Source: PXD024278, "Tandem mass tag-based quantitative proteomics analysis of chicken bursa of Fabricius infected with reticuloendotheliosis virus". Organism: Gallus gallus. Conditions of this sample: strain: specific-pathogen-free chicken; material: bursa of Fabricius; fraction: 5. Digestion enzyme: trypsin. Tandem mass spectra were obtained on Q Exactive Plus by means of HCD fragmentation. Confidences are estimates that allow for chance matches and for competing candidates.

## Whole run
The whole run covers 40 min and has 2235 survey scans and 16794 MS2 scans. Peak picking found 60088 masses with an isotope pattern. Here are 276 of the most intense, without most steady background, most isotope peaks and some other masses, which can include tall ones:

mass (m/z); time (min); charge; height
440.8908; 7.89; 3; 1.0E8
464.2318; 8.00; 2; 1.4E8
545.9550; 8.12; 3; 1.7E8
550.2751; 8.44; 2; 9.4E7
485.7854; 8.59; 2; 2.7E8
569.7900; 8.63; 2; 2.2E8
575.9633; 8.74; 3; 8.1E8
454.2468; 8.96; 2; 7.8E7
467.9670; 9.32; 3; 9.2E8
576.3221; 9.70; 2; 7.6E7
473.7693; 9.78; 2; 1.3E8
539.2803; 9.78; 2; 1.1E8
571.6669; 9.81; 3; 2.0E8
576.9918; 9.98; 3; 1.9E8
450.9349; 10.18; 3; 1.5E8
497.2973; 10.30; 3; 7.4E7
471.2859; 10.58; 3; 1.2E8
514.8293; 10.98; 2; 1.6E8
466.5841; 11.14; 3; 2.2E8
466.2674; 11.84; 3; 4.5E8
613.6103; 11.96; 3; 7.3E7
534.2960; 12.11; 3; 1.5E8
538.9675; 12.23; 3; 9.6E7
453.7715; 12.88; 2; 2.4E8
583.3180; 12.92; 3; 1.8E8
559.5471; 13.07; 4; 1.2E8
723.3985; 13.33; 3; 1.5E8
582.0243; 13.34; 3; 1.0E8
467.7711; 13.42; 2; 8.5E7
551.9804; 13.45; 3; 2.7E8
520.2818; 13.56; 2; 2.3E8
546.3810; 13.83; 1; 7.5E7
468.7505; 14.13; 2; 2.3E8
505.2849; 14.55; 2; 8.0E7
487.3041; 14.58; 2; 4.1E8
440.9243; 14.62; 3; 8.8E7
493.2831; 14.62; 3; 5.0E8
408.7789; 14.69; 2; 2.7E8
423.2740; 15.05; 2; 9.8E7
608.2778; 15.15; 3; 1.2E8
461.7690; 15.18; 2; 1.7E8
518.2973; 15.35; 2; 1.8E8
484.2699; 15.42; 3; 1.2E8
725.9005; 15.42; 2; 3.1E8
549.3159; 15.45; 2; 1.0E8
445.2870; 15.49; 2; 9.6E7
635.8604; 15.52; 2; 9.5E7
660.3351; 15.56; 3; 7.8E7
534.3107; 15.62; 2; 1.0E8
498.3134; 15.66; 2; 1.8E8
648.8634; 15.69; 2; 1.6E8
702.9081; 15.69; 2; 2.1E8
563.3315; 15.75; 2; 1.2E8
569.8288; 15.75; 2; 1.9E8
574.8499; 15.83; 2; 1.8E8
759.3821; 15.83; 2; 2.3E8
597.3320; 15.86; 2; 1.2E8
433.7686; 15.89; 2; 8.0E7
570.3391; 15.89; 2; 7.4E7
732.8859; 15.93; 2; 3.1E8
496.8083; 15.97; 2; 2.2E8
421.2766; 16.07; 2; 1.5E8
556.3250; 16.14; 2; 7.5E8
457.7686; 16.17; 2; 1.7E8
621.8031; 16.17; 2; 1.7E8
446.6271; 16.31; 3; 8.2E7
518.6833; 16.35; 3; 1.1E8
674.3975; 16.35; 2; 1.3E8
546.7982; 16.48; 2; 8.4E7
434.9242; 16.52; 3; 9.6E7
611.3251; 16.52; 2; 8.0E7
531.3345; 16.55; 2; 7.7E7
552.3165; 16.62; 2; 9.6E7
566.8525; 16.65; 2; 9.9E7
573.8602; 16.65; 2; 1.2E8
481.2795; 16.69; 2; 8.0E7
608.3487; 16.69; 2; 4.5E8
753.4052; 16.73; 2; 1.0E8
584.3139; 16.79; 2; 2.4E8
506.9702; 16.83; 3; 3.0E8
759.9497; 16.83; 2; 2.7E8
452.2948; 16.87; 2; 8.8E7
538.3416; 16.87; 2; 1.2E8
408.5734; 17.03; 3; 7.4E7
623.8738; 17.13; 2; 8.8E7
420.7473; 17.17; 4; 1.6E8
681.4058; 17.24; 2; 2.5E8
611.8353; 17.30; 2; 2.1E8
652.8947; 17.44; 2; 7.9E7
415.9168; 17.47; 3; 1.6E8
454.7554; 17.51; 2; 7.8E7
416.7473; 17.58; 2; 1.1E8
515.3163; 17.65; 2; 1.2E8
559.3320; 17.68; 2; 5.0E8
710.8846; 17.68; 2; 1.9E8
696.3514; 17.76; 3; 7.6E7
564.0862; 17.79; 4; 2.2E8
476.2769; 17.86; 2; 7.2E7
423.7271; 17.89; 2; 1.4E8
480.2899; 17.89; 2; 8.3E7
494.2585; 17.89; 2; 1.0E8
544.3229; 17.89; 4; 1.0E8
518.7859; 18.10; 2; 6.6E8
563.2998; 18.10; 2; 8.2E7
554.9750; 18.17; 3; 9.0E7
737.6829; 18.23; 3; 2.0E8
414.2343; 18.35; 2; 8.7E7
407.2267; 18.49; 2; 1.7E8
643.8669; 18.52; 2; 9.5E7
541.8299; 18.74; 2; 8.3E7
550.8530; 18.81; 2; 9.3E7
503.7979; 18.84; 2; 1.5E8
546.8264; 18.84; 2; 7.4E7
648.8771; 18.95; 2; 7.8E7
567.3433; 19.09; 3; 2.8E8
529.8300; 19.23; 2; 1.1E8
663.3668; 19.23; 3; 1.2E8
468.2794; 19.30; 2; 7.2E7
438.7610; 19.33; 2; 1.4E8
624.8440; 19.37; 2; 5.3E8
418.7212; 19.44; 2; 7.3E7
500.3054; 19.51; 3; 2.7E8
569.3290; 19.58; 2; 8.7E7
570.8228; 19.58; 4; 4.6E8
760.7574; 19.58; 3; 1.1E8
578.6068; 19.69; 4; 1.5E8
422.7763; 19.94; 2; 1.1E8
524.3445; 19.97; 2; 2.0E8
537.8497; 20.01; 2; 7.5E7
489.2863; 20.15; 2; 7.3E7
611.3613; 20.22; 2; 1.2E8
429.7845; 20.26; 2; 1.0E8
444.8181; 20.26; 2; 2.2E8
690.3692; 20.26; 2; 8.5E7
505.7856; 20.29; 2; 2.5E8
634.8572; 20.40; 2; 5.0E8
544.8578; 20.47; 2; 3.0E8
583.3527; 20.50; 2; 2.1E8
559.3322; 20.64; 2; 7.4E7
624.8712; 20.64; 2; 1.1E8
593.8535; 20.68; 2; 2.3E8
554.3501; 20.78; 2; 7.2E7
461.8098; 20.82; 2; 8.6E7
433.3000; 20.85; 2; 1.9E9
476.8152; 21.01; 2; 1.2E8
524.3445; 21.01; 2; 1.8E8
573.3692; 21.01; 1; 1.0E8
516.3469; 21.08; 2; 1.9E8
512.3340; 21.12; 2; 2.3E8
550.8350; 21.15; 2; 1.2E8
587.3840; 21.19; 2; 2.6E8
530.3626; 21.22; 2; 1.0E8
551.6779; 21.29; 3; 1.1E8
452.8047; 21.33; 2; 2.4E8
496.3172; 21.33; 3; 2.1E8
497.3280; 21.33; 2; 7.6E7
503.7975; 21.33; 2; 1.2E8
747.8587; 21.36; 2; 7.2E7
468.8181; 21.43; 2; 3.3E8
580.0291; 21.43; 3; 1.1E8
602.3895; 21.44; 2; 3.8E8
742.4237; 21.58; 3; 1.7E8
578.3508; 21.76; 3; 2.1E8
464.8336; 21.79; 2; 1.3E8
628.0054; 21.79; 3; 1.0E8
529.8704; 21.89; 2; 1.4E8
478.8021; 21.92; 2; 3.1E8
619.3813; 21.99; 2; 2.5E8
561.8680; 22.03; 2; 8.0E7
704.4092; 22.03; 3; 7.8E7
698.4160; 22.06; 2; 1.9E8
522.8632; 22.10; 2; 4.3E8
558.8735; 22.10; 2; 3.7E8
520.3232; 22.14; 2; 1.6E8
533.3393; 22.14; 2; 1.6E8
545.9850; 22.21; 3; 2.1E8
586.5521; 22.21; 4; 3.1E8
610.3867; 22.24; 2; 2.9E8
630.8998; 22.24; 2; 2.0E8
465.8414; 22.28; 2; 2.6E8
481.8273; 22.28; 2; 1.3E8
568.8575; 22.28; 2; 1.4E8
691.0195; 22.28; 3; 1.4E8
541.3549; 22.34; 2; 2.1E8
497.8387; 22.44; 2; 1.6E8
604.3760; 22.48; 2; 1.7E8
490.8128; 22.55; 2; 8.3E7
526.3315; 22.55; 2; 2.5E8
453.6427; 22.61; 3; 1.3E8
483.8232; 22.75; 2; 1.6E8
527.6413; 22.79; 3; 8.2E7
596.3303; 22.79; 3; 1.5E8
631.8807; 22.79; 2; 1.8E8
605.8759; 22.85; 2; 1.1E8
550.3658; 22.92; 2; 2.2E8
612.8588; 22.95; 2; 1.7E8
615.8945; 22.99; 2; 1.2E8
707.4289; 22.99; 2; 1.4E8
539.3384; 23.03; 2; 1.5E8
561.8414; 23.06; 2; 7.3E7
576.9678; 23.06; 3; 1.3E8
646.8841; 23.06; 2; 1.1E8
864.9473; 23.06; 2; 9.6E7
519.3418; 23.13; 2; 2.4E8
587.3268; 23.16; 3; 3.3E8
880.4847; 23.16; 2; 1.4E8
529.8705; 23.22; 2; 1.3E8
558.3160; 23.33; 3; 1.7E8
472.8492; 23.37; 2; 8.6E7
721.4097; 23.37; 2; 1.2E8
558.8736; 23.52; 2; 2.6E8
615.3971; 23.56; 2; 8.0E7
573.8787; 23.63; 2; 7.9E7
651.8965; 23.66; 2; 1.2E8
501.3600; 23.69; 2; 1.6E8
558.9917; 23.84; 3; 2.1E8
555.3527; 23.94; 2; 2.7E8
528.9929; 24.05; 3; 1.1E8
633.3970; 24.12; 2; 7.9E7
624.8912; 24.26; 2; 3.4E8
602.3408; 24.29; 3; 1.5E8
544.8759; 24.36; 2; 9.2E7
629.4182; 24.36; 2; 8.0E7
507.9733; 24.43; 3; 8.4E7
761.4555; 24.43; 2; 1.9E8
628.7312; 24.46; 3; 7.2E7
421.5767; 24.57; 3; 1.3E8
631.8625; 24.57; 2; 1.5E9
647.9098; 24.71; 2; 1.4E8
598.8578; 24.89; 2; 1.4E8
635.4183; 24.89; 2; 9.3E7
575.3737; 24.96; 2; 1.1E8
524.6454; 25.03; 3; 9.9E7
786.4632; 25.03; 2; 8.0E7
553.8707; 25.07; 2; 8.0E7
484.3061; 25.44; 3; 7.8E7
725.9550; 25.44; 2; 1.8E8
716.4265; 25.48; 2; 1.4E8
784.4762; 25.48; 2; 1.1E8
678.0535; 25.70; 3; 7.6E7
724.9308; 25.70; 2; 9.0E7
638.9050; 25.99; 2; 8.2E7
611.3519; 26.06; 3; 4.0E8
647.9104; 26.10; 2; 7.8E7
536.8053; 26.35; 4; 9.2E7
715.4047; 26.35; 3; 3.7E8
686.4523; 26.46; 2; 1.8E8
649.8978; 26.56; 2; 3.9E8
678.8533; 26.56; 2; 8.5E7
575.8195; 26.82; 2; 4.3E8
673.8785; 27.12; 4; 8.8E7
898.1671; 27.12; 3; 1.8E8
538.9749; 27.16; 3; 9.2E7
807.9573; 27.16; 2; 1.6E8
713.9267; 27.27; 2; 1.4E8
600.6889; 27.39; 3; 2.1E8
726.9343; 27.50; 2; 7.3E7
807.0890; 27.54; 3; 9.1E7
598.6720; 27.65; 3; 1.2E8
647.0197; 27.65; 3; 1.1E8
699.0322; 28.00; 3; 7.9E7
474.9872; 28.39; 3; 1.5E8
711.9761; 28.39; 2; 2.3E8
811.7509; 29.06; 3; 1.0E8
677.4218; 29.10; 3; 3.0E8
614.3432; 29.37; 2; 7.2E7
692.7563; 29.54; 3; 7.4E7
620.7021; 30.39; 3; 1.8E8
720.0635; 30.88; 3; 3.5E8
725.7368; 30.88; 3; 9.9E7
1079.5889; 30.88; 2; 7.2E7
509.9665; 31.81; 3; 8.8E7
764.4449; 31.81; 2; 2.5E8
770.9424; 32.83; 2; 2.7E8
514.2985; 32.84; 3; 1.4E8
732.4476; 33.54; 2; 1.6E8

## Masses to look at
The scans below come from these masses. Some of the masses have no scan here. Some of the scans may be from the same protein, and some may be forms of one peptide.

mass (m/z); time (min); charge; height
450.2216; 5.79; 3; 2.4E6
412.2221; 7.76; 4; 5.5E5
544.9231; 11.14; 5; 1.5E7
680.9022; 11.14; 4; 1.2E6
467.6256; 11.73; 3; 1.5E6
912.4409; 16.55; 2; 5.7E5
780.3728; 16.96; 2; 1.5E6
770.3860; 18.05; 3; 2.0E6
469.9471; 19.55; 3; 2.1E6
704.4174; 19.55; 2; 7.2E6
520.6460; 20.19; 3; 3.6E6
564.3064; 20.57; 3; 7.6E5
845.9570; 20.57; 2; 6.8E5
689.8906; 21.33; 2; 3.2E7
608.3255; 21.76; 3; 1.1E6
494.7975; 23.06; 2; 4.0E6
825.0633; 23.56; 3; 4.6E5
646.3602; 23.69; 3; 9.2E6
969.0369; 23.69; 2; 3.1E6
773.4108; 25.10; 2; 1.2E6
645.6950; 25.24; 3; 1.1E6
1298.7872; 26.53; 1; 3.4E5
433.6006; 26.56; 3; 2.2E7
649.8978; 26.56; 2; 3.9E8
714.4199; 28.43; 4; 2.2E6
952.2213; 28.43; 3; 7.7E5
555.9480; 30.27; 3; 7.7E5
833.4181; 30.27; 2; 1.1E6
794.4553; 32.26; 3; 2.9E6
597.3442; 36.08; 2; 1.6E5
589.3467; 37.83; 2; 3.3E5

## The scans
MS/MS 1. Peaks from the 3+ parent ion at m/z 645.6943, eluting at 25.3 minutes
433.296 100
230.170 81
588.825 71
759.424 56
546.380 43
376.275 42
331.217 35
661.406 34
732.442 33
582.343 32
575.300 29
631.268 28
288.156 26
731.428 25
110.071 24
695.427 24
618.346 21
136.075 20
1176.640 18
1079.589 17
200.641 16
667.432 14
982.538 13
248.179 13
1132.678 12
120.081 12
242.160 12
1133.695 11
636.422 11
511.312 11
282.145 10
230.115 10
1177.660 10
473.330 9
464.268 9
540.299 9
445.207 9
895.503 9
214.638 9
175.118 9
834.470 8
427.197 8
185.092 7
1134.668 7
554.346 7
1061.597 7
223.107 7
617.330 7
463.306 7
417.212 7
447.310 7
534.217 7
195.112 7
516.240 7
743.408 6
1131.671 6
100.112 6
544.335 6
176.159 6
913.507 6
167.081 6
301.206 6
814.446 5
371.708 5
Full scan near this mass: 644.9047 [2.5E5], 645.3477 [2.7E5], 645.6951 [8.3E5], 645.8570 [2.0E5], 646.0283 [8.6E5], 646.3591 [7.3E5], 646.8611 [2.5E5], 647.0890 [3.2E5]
Fragment assignments: 376.275 [y1 +K[TMT6plex]], 433.296 [y2 +G], 546.380 [y3 +L], 661.406 [y4 +D], 732.442 [y5 +A], 895.503 [y6 +Y], 982.538 [y7 +S], 1079.589 [y8 +P], 540.299 [y8 2+], 1176.640 [y9 +P], 588.825 [y9 2+], 331.217 [b1 +[TMT6plex]-T], 575.300 [b3 +PM[Oxidation]], 759.424 [b5 +AI], 582.343 [b4-CH4SO], 695.427 [b5-CH4SO], 731.428 [a5], 167.081 [internal PS-H2O], 185.092 [internal PS], 195.112 [internal PP], 282.145 [internal PPS], 445.207 [internal PPSY], 516.240 [internal PPSYA], 534.217 [internal PSYAD], 631.268 [internal PPSYAD], 136.075 [immonium Y], 230.170 [cleaved tag]
Candidates, best first:
1. [TMT6plex]-TPM[Oxidation]AIPPSYADLGK[TMT6plex], near certain, 99%

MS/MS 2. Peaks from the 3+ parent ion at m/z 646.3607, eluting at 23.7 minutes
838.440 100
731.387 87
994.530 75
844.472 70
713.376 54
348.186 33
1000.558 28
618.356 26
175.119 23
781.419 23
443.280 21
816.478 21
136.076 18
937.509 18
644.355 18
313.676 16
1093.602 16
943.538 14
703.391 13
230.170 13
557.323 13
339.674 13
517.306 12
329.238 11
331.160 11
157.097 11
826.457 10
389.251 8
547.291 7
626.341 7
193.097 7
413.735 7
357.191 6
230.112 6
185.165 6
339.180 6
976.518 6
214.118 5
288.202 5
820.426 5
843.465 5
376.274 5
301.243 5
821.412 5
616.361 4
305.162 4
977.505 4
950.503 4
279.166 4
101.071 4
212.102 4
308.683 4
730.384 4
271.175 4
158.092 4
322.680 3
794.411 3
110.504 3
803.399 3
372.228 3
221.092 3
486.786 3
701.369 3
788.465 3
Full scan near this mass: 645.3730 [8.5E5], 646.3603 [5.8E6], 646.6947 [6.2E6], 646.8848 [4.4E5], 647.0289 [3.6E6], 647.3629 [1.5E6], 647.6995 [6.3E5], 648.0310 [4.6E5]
Fragment assignments: 175.119 [y1 +R], 288.202 [y2 +L], 389.251 [y3 +T], 517.306 [y4 +Q], 618.356 [y5 +T], 781.419 [y6 +Y], 838.440 [y7 +G], 937.509 [y8 +V], 994.530 [y9 +G], 1093.602 [y10 +V], 329.238 [b1 +[TMT6plex]-V], 443.280 [b2 +N], 557.323 [b3 +N], 644.355 [b4 +S], 731.387 [b5 +S], 844.472 [b6 +L], 943.538 [b7 +V], 1000.558 [b8 +G], 158.092 [y1-NH3], 271.175 [y2-NH3], 372.228 [y3-NH3], 820.426 [y7-H2O], 821.412 [y7-NH3], 976.518 [y9-H2O], 977.505 [y9-NH3], 626.341 [b4-H2O], 713.376 [b5-H2O], 826.457 [b6-H2O], 301.243 [a1], 616.361 [a4], 703.391 [a5], 816.478 [a6], 157.097 [internal VG], 193.097 [internal GY-CO], 212.102 [internal TQ-H2O], 214.118 [internal GVG], 221.092 [internal GY], 230.112 [internal TQ], 331.160 [internal TQT], 101.071 [immonium Q], 136.076 [immonium Y], 230.170 [cleaved tag]
Candidates, best first:
1. [TMT6plex]-VNNSSLVGVGYTQTLR, near certain, 99%

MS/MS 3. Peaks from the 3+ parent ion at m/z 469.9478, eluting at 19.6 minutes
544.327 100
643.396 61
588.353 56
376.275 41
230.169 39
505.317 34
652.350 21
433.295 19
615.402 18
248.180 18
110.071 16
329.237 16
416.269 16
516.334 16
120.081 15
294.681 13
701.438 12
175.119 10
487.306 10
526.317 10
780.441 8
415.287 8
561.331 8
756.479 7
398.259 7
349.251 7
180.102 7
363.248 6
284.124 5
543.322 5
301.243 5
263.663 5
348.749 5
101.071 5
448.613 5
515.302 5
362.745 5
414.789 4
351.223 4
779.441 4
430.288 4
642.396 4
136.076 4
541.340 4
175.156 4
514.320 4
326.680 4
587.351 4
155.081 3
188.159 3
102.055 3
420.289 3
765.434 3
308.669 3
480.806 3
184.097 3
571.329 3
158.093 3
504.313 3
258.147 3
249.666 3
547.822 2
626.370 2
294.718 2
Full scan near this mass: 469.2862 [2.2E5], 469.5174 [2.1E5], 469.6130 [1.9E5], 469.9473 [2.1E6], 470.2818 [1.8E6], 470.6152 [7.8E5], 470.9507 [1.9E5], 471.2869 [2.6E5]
Fragment assignments: 376.275 [y1 +K[TMT6plex]], 505.317 [y2 +E], 652.350 [y3 +M[Oxidation]], 326.680 [y3 2+], 765.434 [y4 +I], 329.237 [b1 +[TMT6plex]-V], 416.269 [b2 +S], 544.327 [b3 +Q], 643.396 [b4 +V], 756.479 [b5 +I], 487.306 [y2-H2O], 588.353 [y3-CH4SO], 294.681 [y3-CH4SO 2+], 701.438 [y4-CH4SO], 398.259 [b2-H2O], 526.317 [b3-H2O], 626.370 [b4-NH3], 301.243 [a1], 516.334 [a3], 615.402 [a4], 448.613 [prec-CH4SO 3+], 101.071 [immonium Q], 102.055 [immonium E], 230.169 [cleaved tag]
Candidates, best first:
1. [TMT6plex]-VSQVIM[Oxidation]EK[TMT6plex], near certain, 99%

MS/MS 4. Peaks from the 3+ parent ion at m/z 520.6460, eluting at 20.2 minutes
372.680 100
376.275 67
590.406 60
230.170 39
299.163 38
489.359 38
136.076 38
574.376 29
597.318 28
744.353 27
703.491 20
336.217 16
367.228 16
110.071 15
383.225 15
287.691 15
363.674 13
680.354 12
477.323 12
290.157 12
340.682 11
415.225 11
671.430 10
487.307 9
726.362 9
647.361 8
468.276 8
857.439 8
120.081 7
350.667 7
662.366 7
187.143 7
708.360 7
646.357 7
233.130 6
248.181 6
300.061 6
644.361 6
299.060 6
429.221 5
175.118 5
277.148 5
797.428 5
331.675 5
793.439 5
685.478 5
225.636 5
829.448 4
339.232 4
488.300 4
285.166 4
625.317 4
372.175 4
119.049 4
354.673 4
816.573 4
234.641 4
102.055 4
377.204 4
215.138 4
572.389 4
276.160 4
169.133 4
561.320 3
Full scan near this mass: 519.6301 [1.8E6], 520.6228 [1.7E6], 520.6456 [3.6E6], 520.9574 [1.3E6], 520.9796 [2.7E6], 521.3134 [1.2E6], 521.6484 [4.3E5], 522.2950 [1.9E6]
Fragment assignments: 376.275 [y1 +K[TMT6plex]], 489.359 [y2 +L], 590.406 [y3 +T], 703.491 [y4 +L], 816.573 [y5 +I], 367.228 [b1 +[TMT6plex]-H], 468.276 [b2 +T], 234.641 [b2 2+], 597.318 [b3 +E], 299.163 [b3 2+], 744.353 [b4 +M[Oxidation]], 372.680 [b4 2+], 857.439 [b5 +I], 429.221 [b5 2+], 685.478 [y4-H2O], 225.636 [b2-H2O 2+], 290.157 [b3-H2O 2+], 680.354 [b4-CH4SO], 363.674 [b4-H2O 2+], 793.439 [b5-CH4SO], 339.232 [a1], 187.143 [internal LT-CO], 215.138 [internal LT], 102.055 [immonium E], 110.071 [immonium H], 230.170 [cleaved tag]
Candidates, best first:
1. [TMT6plex]-HTEM[Oxidation]ILTLK[TMT6plex], near certain, 99%

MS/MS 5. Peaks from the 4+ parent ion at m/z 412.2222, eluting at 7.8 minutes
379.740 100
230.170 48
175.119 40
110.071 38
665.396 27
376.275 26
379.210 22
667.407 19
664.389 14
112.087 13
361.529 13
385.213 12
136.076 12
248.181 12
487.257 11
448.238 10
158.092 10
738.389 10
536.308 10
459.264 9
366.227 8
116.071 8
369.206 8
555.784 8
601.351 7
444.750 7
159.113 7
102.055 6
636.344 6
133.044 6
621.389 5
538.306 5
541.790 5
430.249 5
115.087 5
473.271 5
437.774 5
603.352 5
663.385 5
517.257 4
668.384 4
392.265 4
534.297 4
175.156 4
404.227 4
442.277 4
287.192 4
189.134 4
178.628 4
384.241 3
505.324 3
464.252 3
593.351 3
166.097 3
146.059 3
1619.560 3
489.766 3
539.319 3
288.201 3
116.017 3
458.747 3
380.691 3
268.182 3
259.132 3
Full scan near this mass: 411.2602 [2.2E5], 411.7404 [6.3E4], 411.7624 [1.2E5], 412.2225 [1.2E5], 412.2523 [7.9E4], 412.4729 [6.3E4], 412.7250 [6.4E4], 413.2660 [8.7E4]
Fragment assignments: 376.275 [y1 +K[TMT6plex]], 536.308 [y2 +C[Carbamidomethyl]], 458.747 [b5 2+], 487.257 [b6 2+ +G], 555.784 [b7 2+ +H], 603.352 [a3], 102.055 [immonium E], 110.071 [immonium H], 112.087 [immonium R-NH3], 133.044 [immonium C(cam)], 230.170 [cleaved tag]
Candidates, best first:
1. [TMT6plex]-QC[Carbamidomethyl]LREGHC[Carbamidomethyl]K[TMT6plex], toss-up, 60%
2. anything else, toss-up, 40%

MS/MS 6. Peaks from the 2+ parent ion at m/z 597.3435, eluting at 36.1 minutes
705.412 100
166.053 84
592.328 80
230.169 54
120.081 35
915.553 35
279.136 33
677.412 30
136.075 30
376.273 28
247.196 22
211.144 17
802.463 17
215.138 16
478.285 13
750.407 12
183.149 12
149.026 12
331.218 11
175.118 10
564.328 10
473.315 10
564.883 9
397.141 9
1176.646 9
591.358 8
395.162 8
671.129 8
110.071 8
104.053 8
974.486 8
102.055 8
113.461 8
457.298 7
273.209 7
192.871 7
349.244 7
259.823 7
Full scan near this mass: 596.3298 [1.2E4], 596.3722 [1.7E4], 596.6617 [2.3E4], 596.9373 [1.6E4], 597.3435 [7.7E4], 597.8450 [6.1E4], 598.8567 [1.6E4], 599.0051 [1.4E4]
Fragment assignments: 166.053 [y1 +M[Oxidation]], 279.136 [y2 +L], 331.218 [b1 +[TMT6plex]-T], 478.285 [b2 +F], 592.328 [b3 +N], 705.412 [b4 +L], 802.463 [b5 +P], 915.553 [b6 +L], 102.055 [y1-CH4SO], 215.138 [y2-CH4SO], 564.328 [a3], 183.149 [internal LP-CO], 211.144 [internal LP], 104.053 [immonium M], 120.081 [immonium F], 230.169 [cleaved tag]
Candidates, best first:
1. [TMT6plex]-TFNLPLLM[Oxidation], near certain, 99%

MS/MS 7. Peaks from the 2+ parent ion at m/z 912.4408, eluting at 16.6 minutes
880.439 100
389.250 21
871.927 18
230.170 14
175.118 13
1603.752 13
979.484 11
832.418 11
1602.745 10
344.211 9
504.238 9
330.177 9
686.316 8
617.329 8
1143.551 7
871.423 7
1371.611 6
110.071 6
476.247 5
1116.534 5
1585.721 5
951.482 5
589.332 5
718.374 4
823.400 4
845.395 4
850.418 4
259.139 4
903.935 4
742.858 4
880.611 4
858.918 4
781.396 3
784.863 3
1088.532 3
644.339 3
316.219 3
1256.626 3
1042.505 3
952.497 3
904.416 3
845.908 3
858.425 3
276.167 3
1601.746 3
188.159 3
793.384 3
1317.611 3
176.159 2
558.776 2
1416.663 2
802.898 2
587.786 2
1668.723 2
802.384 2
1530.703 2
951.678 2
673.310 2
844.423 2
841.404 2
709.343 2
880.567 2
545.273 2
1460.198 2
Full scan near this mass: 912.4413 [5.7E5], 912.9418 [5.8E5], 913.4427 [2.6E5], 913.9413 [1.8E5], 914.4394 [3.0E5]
Fragment assignments: 175.118 [y1 +R], 276.167 [y2 +T], 389.250 [y3 +L], 845.395 [y7], 344.211 [b1 +[TMT6plex]-N], 504.238 [b2 +C[Carbamidomethyl]], 617.329 [b3 +L], 718.374 [b4 +T], 832.418 [b5 +N], 979.484 [b6 +F], 1116.534 [b7 +H], 558.776 [b7 2+], 259.139 [y2-NH3], 644.339 [y6-CH4SO], 781.396 [y7-CH4SO], 1042.505 [y9-CH4SO], 1143.551 [y10-CH4SO], 1416.663 [y12-CH4SO], 1530.703 [b11-H2O], 316.219 [a1], 476.247 [a2], 589.332 [a3], 880.439 [prec-CH4SO 2+], 903.935 [prec-NH3 2+], 110.071 [immonium H], 230.170 [cleaved tag]
Candidates, best first:
1. [TMT6plex]-NC[Carbamidomethyl]LTNFHGM[Oxidation]DLTR, near certain, 99%

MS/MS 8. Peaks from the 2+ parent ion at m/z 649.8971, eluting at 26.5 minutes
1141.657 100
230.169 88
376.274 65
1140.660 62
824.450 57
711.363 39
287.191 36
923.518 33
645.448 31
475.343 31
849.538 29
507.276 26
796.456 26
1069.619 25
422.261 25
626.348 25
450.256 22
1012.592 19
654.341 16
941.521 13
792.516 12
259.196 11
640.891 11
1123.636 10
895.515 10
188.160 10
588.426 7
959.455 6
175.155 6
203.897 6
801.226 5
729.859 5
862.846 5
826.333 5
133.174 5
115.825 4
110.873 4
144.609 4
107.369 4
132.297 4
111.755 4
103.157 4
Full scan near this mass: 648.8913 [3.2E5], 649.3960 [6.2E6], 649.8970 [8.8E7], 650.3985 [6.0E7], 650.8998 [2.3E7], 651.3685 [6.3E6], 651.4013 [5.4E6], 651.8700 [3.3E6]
Fragment assignments: 376.274 [y1 +K[TMT6plex]], 475.343 [y2 +V], 588.426 [y3 +L], 645.448 [y4 +G], 792.516 [y5 +F], 849.538 [y6 +G], 1012.592 [y7 +Y], 287.191 [b1 +[TMT6plex]-G], 450.256 [b2 +Y], 507.276 [b3 +G], 654.341 [b4 +F], 711.363 [b5 +G], 824.450 [b6 +L], 923.518 [b7 +V], 259.196 [a1], 422.261 [a2], 626.348 [a4], 796.456 [a6], 895.515 [a7], 640.891 [prec-H2O 2+], 230.169 [cleaved tag]
Candidates, best first:
1. [TMT6plex]-GYGFGLVK[TMT6plex], near certain, 99%

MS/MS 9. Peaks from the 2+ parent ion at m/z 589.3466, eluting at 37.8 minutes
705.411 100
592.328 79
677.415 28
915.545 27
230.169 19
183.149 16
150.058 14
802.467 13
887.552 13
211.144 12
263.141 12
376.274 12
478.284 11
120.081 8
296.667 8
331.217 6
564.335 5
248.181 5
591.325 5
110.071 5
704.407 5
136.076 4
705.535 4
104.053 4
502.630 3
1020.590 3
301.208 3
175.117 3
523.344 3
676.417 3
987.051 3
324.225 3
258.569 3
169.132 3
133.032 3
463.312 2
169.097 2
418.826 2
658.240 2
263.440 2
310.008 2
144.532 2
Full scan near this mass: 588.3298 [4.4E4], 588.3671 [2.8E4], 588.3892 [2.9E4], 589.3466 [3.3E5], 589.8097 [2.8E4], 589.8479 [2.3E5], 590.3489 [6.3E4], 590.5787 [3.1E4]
Against scan 6, the neutral mass is about 15.99 Da lighter. Shared peaks include scan 6's b1, b2, b3, b4, b5 and b6. Shifted by that mass: that scan's y1 to 150.058, y2 to 263.141.
Fragment assignments: 150.058 [y1 +M], 263.141 [y2 +L], 331.217 [b1 +[TMT6plex]-T], 478.284 [b2 +F], 592.328 [b3 +N], 705.411 [b4 +L], 802.467 [b5 +P], 915.545 [b6 +L], 564.335 [a3], 677.415 [a4], 887.552 [a6], 183.149 [internal LP-CO], 211.144 [internal LP], 324.225 [internal LPL], 104.053 [immonium M], 120.081 [immonium F], 230.169 [cleaved tag]
Candidates, best first:
1. [TMT6plex]-TFNLPLLM, near certain, 99%

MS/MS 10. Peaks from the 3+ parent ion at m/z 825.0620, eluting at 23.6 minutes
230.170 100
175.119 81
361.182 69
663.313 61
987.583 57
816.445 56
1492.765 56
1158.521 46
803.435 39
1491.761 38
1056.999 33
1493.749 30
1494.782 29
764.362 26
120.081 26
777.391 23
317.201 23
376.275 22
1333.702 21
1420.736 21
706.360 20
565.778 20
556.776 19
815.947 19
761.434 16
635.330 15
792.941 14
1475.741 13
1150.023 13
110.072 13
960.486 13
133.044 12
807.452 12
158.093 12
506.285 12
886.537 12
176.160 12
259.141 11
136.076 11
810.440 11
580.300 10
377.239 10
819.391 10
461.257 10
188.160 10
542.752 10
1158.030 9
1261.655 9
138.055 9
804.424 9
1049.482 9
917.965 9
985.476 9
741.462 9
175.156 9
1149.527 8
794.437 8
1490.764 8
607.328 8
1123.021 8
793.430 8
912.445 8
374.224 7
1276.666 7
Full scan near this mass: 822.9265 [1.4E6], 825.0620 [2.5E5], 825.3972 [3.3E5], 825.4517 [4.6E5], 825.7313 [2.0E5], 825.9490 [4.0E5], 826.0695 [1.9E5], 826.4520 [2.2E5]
Fragment assignments: 175.119 [y1 +R], 361.182 [y3 +GE], 580.300 [y7 2+], 377.239 [b1 +[TMT6plex]-F], 506.285 [b2 +E], 635.330 [b3 +E], 706.360 [b4 +A], 777.391 [b5 +A], 917.965 [b11 2+], 1056.999 [b13 2+ +YD], 1150.023 [b15 2+ +GE], 158.093 [y1-NH3], 607.328 [a3], 819.391 [prec-NH3 3+], 120.081 [immonium F], 133.044 [immonium C(cam)], 136.076 [immonium Y], 230.170 [cleaved tag]
Candidates, best first:
1. [TMT6plex]-FEEAAFTC[Carbamidomethyl]EYK[TMT6plex]YDGER, very likely, 90%
Likely co-fragmented peptide: [TMT6plex]-SGSSDTPVTSLLTR, 2+, precursor 825.45. Ions: 374.224 [b2], 461.257 [b3], 663.313 [b5], 764.362 [b6], 886.537 [y8], 960.486 [b8], 987.583 [y9], 1276.666 [y12], 1333.702 [y13]

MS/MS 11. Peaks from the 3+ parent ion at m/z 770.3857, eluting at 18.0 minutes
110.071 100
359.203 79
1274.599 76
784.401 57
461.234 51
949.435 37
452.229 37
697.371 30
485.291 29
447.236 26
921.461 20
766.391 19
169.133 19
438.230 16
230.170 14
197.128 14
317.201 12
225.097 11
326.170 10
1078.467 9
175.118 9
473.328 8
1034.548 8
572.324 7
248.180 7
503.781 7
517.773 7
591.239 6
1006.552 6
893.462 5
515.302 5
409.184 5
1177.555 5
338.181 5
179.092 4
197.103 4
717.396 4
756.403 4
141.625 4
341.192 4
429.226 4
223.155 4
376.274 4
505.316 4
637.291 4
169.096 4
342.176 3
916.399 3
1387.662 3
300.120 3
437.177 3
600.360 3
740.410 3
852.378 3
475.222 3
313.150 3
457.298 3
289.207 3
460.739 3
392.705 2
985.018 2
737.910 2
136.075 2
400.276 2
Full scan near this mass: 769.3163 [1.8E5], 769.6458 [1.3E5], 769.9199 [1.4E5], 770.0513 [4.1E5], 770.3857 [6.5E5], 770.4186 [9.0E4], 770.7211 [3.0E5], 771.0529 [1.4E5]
Fragment assignments: 175.118 [y1 +R], 359.203 [y3 +PS], 637.291 [y5 +YD], 852.378 [y7 +SQ], 949.435 [y8 +P], 475.222 [y8 2+], 1078.467 [y9 +E], 1177.555 [y10 +V], 1274.599 [y11 +P], 317.201 [b1 +[TMT6plex]-S], 485.291 [b3 +PA], 697.371 [b5 +PN[Deamidated]], 784.401 [b6 +S], 921.461 [b7 +H], 461.234 [b7 2+], 1034.548 [b8 +I], 517.773 [b8 2+], 341.192 [y3-H2O], 342.176 [y3-NH3], 766.391 [b6-H2O], 452.229 [b7-H2O 2+], 289.207 [a1], 457.298 [a3], 756.403 [a6], 893.462 [a7], 1006.552 [a8], 169.096 [internal PA], 169.133 [internal PV-CO], 197.103 [internal SH-CO], 197.128 [internal PV], 225.097 [internal SH], 300.120 [internal PN[Deamidated]S], 313.150 [internal PSQ], 326.170 [internal PVE], 338.181 [internal SHI], 437.177 [internal PN[Deamidated]SH], 591.239 [internal PSQYD], 110.071 [immonium H], 136.075 [immonium Y], 230.170 [cleaved tag]
Candidates, best first:
1. [TMT6plex]-SPAPN[Deamidated]SHIPVEPSQYDPSR picked at isotope +1, very likely, 90%

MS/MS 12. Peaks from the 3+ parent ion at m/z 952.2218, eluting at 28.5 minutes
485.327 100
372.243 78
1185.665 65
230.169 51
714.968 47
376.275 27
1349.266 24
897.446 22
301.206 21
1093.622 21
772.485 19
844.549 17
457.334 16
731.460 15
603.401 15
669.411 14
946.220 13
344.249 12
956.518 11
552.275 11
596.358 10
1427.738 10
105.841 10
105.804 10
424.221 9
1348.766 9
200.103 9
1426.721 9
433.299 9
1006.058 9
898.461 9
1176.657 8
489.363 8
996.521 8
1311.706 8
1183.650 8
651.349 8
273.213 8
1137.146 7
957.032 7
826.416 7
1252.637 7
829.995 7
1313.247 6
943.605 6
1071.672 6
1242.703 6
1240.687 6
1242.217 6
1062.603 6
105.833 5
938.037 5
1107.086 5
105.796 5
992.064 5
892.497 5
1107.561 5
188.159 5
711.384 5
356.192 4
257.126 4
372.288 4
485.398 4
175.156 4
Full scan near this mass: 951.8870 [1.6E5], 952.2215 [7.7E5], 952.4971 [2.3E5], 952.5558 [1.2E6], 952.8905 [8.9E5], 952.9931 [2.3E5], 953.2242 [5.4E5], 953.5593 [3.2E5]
Fragment assignments: 376.275 [y1 +K[TMT6plex]], 489.363 [y2 +L], 603.401 [y3 +N], 731.460 [y4 +Q], 844.549 [y5 +L], 943.605 [y6 +V], 1071.672 [y7 +Q], 714.968 [y8 2+ +K[TMT6plex]], 772.485 [y9 2+ +D], 829.995 [y10 2+ +D], 938.037 [y12 2+ +SE], 1093.622 [y15 2+ +PTL], 1137.146 [y16 2+ +S], 1185.665 [y17 2+ +P], 1242.217 [y18 2+ +L], 301.206 [b1 +[TMT6plex]-A], 372.243 [b2 +A], 485.327 [b3 +L], 669.411 [b5 +PS], 1311.706 [b11], 1426.721 [b12 +D], 892.497 [b13 2+ +K[TMT6plex]], 956.518 [b14 2+ +Q], 1006.058 [b15 2+ +V], 1062.603 [b16 2+ +L], 1183.650 [b18 2+ +QN], 1176.657 [y17-H2O 2+], 273.213 [a1], 344.249 [a2], 457.334 [a3], 946.220 [prec-H2O 3+], 356.192 [internal LQN], 230.169 [cleaved tag]
Candidates, best first:
1. [TMT6plex]-AALPSPTLSEDDK[TMT6plex]QVLQNLK[TMT6plex], near certain, 99%

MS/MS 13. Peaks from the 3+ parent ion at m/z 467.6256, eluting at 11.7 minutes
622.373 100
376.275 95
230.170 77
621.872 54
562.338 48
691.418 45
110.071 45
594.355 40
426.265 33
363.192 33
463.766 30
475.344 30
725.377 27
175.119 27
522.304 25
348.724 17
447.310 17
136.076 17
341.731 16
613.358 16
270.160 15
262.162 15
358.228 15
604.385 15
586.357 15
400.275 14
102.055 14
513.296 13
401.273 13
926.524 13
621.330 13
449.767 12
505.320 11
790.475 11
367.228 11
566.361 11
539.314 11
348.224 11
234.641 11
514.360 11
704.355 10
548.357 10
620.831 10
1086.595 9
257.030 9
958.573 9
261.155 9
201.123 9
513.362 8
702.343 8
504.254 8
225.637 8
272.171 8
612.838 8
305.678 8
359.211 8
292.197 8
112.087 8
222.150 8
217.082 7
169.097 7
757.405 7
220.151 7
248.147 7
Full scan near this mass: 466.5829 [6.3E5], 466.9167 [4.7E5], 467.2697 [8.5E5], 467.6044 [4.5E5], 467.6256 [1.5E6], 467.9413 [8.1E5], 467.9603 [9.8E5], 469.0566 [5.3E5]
Fragment assignments: 376.275 [y1 +K[TMT6plex]], 475.344 [y2 +V], 604.385 [y3 +E], 691.418 [y4 +S], 958.573 [y7 +PAV], 222.150 [b2 2+ +[TMT6plex]-GR], 926.524 [b7], 463.766 [b7 2+], 513.296 [b8 2+ +V], 426.265 [b2-NH3], 262.162 [b3-NH3 2+], 594.355 [b4-NH3], 102.055 [immonium E], 112.087 [immonium R-NH3], 230.170 [cleaved tag]
Candidates, best first:
1. [TMT6plex]-GRPAVSEVK[TMT6plex], near certain, 99%

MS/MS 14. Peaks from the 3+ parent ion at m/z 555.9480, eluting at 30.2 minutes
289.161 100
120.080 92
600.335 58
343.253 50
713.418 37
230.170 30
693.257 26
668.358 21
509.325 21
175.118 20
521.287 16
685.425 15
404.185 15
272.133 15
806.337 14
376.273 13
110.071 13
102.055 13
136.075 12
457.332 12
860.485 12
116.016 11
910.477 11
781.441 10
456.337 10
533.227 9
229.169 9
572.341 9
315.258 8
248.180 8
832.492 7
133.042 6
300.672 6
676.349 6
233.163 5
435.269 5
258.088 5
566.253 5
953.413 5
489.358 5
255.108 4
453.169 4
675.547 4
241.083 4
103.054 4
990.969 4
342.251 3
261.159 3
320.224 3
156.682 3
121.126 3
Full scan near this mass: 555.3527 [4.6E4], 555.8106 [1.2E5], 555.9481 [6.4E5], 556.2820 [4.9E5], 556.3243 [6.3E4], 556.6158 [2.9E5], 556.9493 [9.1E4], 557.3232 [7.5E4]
Fragment assignments: 175.118 [y1 +R], 289.161 [y2 +N], 404.185 [y3 +N[Deamidated]], 533.227 [y4 +E], 693.257 [y5 +C[Carbamidomethyl]], 806.337 [y6 +I], 953.413 [y7 +F], 343.253 [b1 +[TMT6plex]-L], 600.335 [b3 +PC[Carbamidomethyl]], 713.418 [b4 +I], 860.485 [b5 +F], 272.133 [y2-NH3], 315.258 [a1], 572.341 [a3], 685.425 [a4], 832.492 [a5], 233.163 [internal IF-CO], 258.088 [internal PC[Carbamidomethyl]], 261.159 [internal IF], 102.055 [immonium E], 120.080 [immonium F], 133.042 [immonium C(cam)], 230.170 [cleaved tag]
Candidates, best first:
1. [TMT6plex]-LPC[Carbamidomethyl]IFIC[Carbamidomethyl]EN[Deamidated]NR, near certain, 99%

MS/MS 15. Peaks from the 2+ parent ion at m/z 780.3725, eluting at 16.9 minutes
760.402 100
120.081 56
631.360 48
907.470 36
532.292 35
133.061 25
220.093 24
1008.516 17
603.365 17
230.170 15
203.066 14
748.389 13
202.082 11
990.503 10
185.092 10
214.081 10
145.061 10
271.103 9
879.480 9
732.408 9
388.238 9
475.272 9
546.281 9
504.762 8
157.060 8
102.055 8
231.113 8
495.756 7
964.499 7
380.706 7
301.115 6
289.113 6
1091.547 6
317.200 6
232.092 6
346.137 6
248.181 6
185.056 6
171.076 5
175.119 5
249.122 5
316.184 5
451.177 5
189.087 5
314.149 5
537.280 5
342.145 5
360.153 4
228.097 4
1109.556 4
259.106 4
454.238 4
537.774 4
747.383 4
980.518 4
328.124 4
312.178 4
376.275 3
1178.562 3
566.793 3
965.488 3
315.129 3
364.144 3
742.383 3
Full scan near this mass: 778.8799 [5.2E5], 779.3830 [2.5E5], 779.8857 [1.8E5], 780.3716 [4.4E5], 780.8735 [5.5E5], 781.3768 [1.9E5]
Fragment assignments: 133.061 [y1 +N], 220.093 [y2 +S], 364.144 [y4 +GS], 451.177 [y5 +S], 317.200 [b1 +[TMT6plex]-S], 388.238 [b2 +A], 475.272 [b3 +S], 532.292 [b4 +G], 631.360 [b5 +V], 760.402 [b6 +E], 907.470 [b7 +F], 1008.516 [b8 +T], 1109.556 [b9 +T], 202.082 [y2-H2O], 203.066 [y2-NH3], 289.113 [y3-H2O], 346.137 [y4-H2O], 990.503 [b8-H2O], 1091.547 [b9-H2O], 603.365 [a5], 732.408 [a6], 879.480 [a7], 980.518 [a8], 145.061 [internal SG], 171.076 [internal TS-H2O], 189.087 [internal TS], 214.081 [internal SGS-H2O], 231.113 [internal FT-H2O], 232.092 [internal SGS], 249.122 [internal FT], 102.055 [immonium E], 120.081 [immonium F], 230.170 [cleaved tag]
Candidates, best first:
1. [TMT6plex]-SASGVEFTTSGSSN, near certain, 99%

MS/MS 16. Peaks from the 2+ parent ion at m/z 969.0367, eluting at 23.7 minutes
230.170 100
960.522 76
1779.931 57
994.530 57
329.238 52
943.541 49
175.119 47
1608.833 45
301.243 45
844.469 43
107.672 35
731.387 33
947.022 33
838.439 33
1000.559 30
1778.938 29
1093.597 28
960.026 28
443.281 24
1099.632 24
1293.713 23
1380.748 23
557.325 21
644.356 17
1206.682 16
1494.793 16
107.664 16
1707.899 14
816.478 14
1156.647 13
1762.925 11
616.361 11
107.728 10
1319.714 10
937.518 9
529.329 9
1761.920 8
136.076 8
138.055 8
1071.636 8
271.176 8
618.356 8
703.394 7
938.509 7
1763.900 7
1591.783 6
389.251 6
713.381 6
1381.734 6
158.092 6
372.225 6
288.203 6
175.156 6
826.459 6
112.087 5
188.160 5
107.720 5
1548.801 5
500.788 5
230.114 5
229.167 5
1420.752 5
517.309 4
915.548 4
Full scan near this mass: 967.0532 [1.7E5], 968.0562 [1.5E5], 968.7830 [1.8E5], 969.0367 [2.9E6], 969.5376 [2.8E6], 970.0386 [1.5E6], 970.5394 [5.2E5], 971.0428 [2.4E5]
The same neutral mass as scan 2, at another charge and at about the same time. The peaks in common include that scan's y2, y3, y4, y5, y7, y8, y9 and y10.
Fragment assignments: 175.119 [y1 +R], 288.203 [y2 +L], 389.251 [y3 +T], 517.309 [y4 +Q], 618.356 [y5 +T], 838.439 [y7 +GY], 937.518 [y8 +V], 994.530 [y9 +G], 1093.597 [y10 +V], 1206.682 [y11 +L], 1293.713 [y12 +S], 1380.748 [y13 +S], 1494.793 [y14 +N], 1608.833 [y15 +N], 329.238 [b1 +[TMT6plex]-V], 443.281 [b2 +N], 557.325 [b3 +N], 644.356 [b4 +S], 731.387 [b5 +S], 844.469 [b6 +L], 943.541 [b7 +V], 1000.559 [b8 +G], 1099.632 [b9 +V], 1156.647 [b10 +G], 1319.714 [b11 +Y], 1420.752 [b12 +T], 158.092 [y1-NH3], 271.176 [y2-NH3], 372.225 [y3-NH3], 713.381 [b5-H2O], 826.459 [b6-H2O], 301.243 [a1], 529.329 [a3], 616.361 [a4], 703.394 [a5], 816.478 [a6], 915.548 [a7], 1071.636 [a9], 960.026 [prec-H2O 2+], 960.522 [prec-NH3 2+], 230.114 [internal TQ], 112.087 [immonium R-NH3], 136.076 [immonium Y], 230.170 [cleaved tag]
Candidates, best first:
1. [TMT6plex]-VNNSSLVGVGYTQTLR, near certain, 99%

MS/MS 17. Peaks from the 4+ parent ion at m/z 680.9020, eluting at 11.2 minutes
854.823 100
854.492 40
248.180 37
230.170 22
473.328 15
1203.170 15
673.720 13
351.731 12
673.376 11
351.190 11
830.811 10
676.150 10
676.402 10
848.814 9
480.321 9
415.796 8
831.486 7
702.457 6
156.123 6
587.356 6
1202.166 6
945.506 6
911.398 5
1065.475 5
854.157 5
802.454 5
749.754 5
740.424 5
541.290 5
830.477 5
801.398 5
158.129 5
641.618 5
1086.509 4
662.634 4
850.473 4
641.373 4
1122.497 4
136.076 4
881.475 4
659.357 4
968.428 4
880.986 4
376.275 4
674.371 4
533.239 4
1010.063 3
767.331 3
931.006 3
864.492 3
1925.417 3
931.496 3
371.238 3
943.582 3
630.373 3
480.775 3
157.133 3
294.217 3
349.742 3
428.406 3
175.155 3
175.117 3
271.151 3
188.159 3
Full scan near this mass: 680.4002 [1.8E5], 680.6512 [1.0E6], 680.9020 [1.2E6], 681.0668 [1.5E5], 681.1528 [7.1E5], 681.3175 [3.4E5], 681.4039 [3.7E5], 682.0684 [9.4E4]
Fragment assignments: 376.275 [y1 +K[TMT6plex]], 473.328 [y2 +P], 415.796 [y3 2+ +K[TMT6plex]], 480.321 [y4 2+ +E], 587.356 [y9 3+], 630.373 [y10 3+ +E], 673.376 [y11 3+ +E], 294.217 [b1 2+ +[TMT6plex]-K[TMT6plex]], 702.457 [b2 +D], 351.731 [b2 2+], 831.486 [b3 +E], 480.775 [b4 2+ +E], 880.986 [b9 2+], 945.506 [b10 2+ +E], 749.754 [b11 3+ +K[TMT6plex]], 676.150 [prec-H2O 4+], 676.402 [prec-NH3 4+], 230.170 [cleaved tag]
Candidates, best first:
1. [TMT6plex]-K[TMT6plex]DEEGQK[TMT6plex]EEEK[TMT6plex]PK[TMT6plex] picked at isotope +1, near certain, 99%

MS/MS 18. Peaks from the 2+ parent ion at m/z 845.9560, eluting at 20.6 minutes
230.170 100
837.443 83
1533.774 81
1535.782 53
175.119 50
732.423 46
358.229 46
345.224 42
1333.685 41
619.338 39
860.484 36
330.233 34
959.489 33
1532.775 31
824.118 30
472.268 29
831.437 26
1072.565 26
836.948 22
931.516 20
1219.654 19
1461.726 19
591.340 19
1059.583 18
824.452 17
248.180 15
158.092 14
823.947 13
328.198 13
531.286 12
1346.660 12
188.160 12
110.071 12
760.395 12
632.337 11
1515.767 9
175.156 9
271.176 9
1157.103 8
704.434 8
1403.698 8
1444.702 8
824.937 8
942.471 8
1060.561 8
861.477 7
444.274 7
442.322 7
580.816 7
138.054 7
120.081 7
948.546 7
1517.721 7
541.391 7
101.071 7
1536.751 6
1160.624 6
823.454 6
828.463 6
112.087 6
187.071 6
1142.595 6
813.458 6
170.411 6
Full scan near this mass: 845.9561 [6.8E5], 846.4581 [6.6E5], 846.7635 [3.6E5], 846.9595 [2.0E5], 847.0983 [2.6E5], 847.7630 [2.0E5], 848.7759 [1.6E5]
Fragment assignments: 175.119 [y1 +R], 345.224 [y3 +GL], 531.286 [y5 +GE], 632.337 [y6 +T], 760.395 [y7 +Q], 831.437 [y8 +A], 959.489 [y9 +Q], 1072.565 [y10 +L], 1219.654 [y11 +F], 1333.685 [y12 +N], 358.229 [b1 +[TMT6plex]-Q], 472.268 [b2 +N], 619.338 [b3 +F], 732.423 [b4 +L], 860.484 [b5 +Q], 931.516 [b6 +A], 1059.583 [b7 +Q], 1160.624 [b8 +T], 1403.698 [b11 +GEG], 158.092 [y1-NH3], 271.176 [y2-NH3], 328.198 [y3-NH3], 942.471 [y9-NH3], 330.233 [a1], 444.274 [a2], 591.340 [a3], 836.948 [prec-H2O 2+], 837.443 [prec-NH3 2+], 187.071 [internal GE], 101.071 [immonium Q], 112.087 [immonium R-NH3], 120.081 [immonium F], 230.170 [cleaved tag]
Candidates, best first:
1. [TMT6plex]-QNFLQAQTGEGLR, near certain, 99%

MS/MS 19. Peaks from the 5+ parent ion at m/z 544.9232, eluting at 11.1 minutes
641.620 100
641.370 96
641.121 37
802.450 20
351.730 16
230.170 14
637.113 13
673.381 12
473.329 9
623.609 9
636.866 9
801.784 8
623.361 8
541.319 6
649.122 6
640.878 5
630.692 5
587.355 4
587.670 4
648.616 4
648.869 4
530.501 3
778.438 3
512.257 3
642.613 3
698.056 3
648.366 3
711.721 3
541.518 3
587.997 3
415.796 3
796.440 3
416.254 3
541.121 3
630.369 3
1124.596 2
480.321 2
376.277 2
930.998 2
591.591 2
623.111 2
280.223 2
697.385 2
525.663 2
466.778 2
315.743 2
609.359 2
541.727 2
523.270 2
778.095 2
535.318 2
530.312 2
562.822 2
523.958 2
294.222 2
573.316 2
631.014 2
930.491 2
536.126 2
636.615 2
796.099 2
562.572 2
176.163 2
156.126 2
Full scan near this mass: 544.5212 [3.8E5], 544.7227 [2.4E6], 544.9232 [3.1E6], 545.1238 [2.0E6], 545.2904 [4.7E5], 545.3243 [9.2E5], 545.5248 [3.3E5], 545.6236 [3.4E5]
Fragment assignments: 376.277 [y1 +K[TMT6plex]], 473.329 [y2 +P], 415.796 [y3 2+ +K[TMT6plex]], 480.321 [y4 2+ +E], 609.359 [y6 2+ +EE], 525.663 [y7 3+ +K[TMT6plex]], 587.355 [y9 3+ +GQ], 630.369 [y10 3+ +E], 673.381 [y11 3+ +E], 711.721 [y12 3+ +D], 294.222 [b1 2+ +[TMT6plex]-K[TMT6plex]], 351.730 [b2 2+ +D], 416.254 [b3 2+ +E], 573.316 [b6 2+ +EGQ], 587.670 [b9 3+ +K[TMT6plex]EE], 541.121 [prec-H2O 5+], 541.319 [prec-NH3 5+], 230.170 [cleaved tag], 541.518 [prec-NH3 5+ isotope]
Candidates, best first:
1. [TMT6plex]-K[TMT6plex]DEEGQK[TMT6plex]EEEK[TMT6plex]PK[TMT6plex] picked at isotope +1, near certain, 99%

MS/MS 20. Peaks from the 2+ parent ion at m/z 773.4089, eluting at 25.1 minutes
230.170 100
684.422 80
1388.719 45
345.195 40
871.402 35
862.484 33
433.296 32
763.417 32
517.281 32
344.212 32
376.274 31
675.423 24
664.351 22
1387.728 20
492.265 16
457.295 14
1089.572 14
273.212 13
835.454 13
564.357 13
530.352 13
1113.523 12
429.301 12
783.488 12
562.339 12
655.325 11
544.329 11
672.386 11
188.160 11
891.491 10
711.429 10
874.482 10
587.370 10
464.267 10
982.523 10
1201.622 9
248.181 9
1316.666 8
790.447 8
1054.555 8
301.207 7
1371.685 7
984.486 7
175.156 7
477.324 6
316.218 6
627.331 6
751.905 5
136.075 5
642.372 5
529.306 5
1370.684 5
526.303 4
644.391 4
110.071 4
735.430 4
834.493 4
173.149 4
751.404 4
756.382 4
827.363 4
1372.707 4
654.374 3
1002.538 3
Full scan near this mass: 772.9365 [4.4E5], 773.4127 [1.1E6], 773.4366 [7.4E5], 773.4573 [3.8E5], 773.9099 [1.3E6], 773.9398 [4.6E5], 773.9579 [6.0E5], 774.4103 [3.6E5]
Fragment assignments: 376.274 [y1 +K[TMT6plex]], 433.296 [y2 +G], 562.339 [y3 +E], 675.423 [y4 +L], 790.447 [y5 +D], 891.491 [y6 +T], 1054.555 [y7 +Y], 1201.622 [y8 +F], 345.195 [b1 +[TMT6plex]-D], 492.265 [b2 +F], 655.325 [b3 +Y], 756.382 [b4 +T], 871.402 [b5 +D], 984.486 [b6 +L], 1113.523 [b7 +E], 544.329 [y3-H2O], 874.482 [y6-NH3], 464.267 [a2], 627.331 [a3], 136.075 [immonium Y], 230.170 [cleaved tag]
Candidates, best first:
1. [TMT6plex]-DFYTDLEGK[TMT6plex], very likely, 90%

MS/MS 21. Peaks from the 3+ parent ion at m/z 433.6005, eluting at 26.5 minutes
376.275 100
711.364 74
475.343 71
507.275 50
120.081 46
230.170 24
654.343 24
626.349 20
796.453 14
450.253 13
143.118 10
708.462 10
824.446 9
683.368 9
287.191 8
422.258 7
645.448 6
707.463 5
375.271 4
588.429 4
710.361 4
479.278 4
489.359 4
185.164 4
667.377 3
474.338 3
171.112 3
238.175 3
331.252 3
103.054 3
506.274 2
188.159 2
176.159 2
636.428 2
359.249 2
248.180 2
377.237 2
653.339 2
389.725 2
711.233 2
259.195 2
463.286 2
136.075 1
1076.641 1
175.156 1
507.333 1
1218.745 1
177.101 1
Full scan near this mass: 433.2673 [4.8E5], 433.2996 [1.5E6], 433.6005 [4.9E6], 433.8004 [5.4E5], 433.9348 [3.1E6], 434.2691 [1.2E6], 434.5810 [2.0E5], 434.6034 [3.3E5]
Same neutral mass as scan 8, at another charge and at about the same time. Recurring here: scan 8's b3, b4, b5, b6, y1, y2, y3 and y4.
Fragment assignments: 376.275 [y1 +K[TMT6plex]], 475.343 [y2 +V], 238.175 [y2 2+], 588.429 [y3 +L], 645.448 [y4 +G], 287.191 [b1 +[TMT6plex]-G], 450.253 [b2 +Y], 507.275 [b3 +G], 654.343 [b4 +F], 711.364 [b5 +G], 824.446 [b6 +L], 359.249 [y1-NH3], 259.195 [a1], 422.258 [a2], 479.278 [a3], 626.349 [a4], 683.368 [a5], 796.453 [a6], 143.118 [internal GL-CO], 171.112 [internal GL], 120.081 [immonium F], 136.075 [immonium Y], 230.170 [cleaved tag]
Candidates, best first:
1. [TMT6plex]-GYGFGLVK[TMT6plex], near certain, 99%

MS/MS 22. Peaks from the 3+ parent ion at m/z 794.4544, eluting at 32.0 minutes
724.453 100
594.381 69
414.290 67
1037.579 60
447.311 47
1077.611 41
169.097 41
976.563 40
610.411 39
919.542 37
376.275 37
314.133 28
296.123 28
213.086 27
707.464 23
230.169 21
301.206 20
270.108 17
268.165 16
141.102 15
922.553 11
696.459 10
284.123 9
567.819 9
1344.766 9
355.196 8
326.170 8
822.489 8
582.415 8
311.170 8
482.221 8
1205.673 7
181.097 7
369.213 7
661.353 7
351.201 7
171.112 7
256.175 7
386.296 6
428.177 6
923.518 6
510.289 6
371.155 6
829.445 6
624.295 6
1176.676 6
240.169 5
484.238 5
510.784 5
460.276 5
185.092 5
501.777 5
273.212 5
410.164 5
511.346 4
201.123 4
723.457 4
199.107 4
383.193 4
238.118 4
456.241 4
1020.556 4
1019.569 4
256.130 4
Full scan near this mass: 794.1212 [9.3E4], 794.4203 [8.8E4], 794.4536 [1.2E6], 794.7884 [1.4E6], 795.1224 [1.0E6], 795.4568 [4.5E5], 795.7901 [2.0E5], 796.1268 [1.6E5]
Fragment assignments: 376.275 [y1 +K[TMT6plex]], 447.311 [y2 +A], 594.381 [y3 +F], 707.464 [y4 +I], 822.489 [y5 +D], 919.542 [y6 +P], 460.276 [y6 2+], 976.563 [y7 +G], 1077.611 [y8 +T], 1176.676 [y9 +V], 1344.766 [y11 +PA], 829.445 [y14 2+ +PTD], 301.206 [b1 +[TMT6plex]-A], 414.290 [b2 +L], 511.346 [b3 +P], 610.411 [b4 +V], 724.453 [b5 +N], 922.553 [b7 +PT], 1037.579 [b8 +D], 1205.673 [b10 +PA], 1019.569 [b8-H2O], 1020.556 [b8-NH3], 273.212 [a1], 386.296 [a2], 582.415 [a4], 696.459 [a5], 141.102 [internal PA-CO], 169.097 [internal PA], 171.112 [internal AV], 181.097 [internal PT-H2O], 185.092 [internal DP-CO], 199.107 [internal PT], 201.123 [internal VT], 213.086 [internal DP], 238.118 [internal TGP-H2O], 256.130 [internal TGP], 268.165 [internal PAV], 270.108 [internal GPD], 284.123 [internal DPA], 296.123 [internal PTD-H2O], 311.170 [internal PVN], 314.133 [internal PTD], 326.170 [internal PDI], 355.196 [internal VTGP], 369.213 [internal PAVT], 371.155 [internal TGPD], 383.193 [internal DPAV], 428.177 [internal NPTD], 482.221 [internal PTDPA], 624.295 [internal PVNPTD], 230.169 [cleaved tag]
Candidates, best first:
1. [TMT6plex]-ALPVNPTDPAVTGPDIFAK[TMT6plex], near certain, 99%

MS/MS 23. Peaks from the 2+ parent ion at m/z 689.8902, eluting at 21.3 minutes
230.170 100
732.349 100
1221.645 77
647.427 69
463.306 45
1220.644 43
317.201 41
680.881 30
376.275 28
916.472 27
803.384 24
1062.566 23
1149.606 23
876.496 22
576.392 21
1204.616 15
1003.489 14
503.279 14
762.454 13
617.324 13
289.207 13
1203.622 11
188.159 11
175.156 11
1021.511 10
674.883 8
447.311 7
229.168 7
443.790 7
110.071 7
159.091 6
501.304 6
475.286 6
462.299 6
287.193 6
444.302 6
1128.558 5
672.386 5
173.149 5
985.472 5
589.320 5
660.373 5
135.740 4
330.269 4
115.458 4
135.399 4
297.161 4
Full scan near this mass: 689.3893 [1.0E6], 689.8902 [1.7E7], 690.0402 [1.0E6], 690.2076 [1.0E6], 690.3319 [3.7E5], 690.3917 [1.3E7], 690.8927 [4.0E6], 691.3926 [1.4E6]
Fragment assignments: 376.275 [y1 +K[TMT6plex]], 463.306 [y2 +S], 576.392 [y3 +L], 876.496 [y6 +GDQ], 503.279 [b2 +[TMT6plex]-C[Carbamidomethyl]I], 803.384 [b5 +GDQ], 916.472 [b6 +L], 1003.489 [b7 +S], 475.286 [a2], 680.881 [prec-H2O 2+], 230.170 [cleaved tag]
Candidates, best first:
1. [TMT6plex]-C[Carbamidomethyl]IGDQLSK[TMT6plex], toss-up, 40%
2. anything else, toss-up, 60%

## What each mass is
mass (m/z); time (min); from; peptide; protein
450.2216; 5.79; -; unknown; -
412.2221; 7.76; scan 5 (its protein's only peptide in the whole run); [TMT6plex]-QC[Carbamidomethyl]LREGHC[Carbamidomethyl]K[TMT6plex] (uncertain); COA5, if the peptide is right (rests on one peptide)
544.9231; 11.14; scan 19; [TMT6plex]-K[TMT6plex]DEEGQK[TMT6plex]EEEK[TMT6plex]PK[TMT6plex] picked at isotope +1; PSIP1
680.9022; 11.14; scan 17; [TMT6plex]-K[TMT6plex]DEEGQK[TMT6plex]EEEK[TMT6plex]PK[TMT6plex] picked at isotope +1; PSIP1
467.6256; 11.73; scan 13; [TMT6plex]-GRPAVSEVK[TMT6plex]; PSIP1
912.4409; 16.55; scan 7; [TMT6plex]-NC[Carbamidomethyl]LTNFHGM[Oxidation]DLTR; RPS3A
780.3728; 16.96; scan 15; [TMT6plex]-SASGVEFTTSGSSN; VDAC2
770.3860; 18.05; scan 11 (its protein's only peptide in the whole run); [TMT6plex]-SPAPN[Deamidated]SHIPVEPSQYDPSR picked at isotope +1; LIG1 (rests on one peptide)
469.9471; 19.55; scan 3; [TMT6plex]-VSQVIM[Oxidation]EK[TMT6plex]; PSIP1
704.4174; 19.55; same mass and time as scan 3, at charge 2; [TMT6plex]-VSQVIM[Oxidation]EK[TMT6plex]; PSIP1
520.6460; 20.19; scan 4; [TMT6plex]-HTEM[Oxidation]ILTLK[TMT6plex]; PSIP1
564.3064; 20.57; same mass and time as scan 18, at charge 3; [TMT6plex]-QNFLQAQTGEGLR; PTPN23
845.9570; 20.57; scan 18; [TMT6plex]-QNFLQAQTGEGLR; PTPN23
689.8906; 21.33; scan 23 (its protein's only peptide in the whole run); [TMT6plex]-C[Carbamidomethyl]IGDQLSK[TMT6plex] (only a guess); CYP1C1, if the peptide is right (rests on one peptide)
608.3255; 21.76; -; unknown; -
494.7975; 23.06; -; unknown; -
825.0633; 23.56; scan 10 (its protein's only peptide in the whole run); [TMT6plex]-FEEAAFTC[Carbamidomethyl]EYK[TMT6plex]YDGER; LIG1 (rests on one peptide)
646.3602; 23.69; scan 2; [TMT6plex]-VNNSSLVGVGYTQTLR; VDAC2
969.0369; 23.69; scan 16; [TMT6plex]-VNNSSLVGVGYTQTLR; VDAC2
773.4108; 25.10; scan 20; [TMT6plex]-DFYTDLEGK[TMT6plex]; PTPN23
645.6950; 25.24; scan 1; [TMT6plex]-TPM[Oxidation]AIPPSYADLGK[TMT6plex]; VDAC2
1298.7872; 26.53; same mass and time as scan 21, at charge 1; [TMT6plex]-GYGFGLVK[TMT6plex]; VDAC2
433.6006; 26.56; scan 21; [TMT6plex]-GYGFGLVK[TMT6plex]; VDAC2
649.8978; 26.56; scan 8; [TMT6plex]-GYGFGLVK[TMT6plex]; VDAC2
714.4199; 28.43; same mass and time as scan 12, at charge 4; [TMT6plex]-AALPSPTLSEDDK[TMT6plex]QVLQNLK[TMT6plex]; PTPN23
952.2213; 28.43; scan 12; [TMT6plex]-AALPSPTLSEDDK[TMT6plex]QVLQNLK[TMT6plex]; PTPN23
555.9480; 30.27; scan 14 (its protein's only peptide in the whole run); [TMT6plex]-LPC[Carbamidomethyl]IFIC[Carbamidomethyl]EN[Deamidated]NR; PDHA2 (rests on one peptide)
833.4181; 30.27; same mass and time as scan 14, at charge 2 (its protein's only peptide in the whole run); [TMT6plex]-LPC[Carbamidomethyl]IFIC[Carbamidomethyl]EN[Deamidated]NR; PDHA2 (rests on one peptide)
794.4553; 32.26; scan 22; [TMT6plex]-ALPVNPTDPAVTGPDIFAK[TMT6plex]; PTPN23
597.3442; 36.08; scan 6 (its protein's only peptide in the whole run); [TMT6plex]-TFNLPLLM[Oxidation]; HDAC2 (rests on one peptide)
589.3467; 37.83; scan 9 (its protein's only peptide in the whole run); [TMT6plex]-TFNLPLLM; HDAC2 (rests on one peptide)

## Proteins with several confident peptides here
- Scans 1, 2, 8, 15, 16 and 21: 4 peptides of Non-selective voltage-gated ion channel VDAC2 (VDAC2, A0A8V0ZV58). These scans cover residues 32-45, 54-61, 68-81 and 270-285 of its 316 residues.
- Scans 3, 4, 13, 17 and 19: 4 peptides of Lens epithelium-derived growth factor (PSIP1, Q5XXA9). These scans cover residues 229-237, 280-292, 440-448 and 455-462 of its 579 residues.
- Scans 10 and 11: 2 peptides of DNA ligase 1 (LIG1, A0A8V0XK84). These scans cover residues 296-314 and 602-617 of its 961 residues.
- Scans 12, 18, 20 and 22: 4 peptides of Tyrosine-protein phosphatase non-receptor type 23 (PTPN23, A0A8V1ADX0). These scans cover residues 341-359, 542-561, 681-689 and 1223-1235 of its 1256 residues.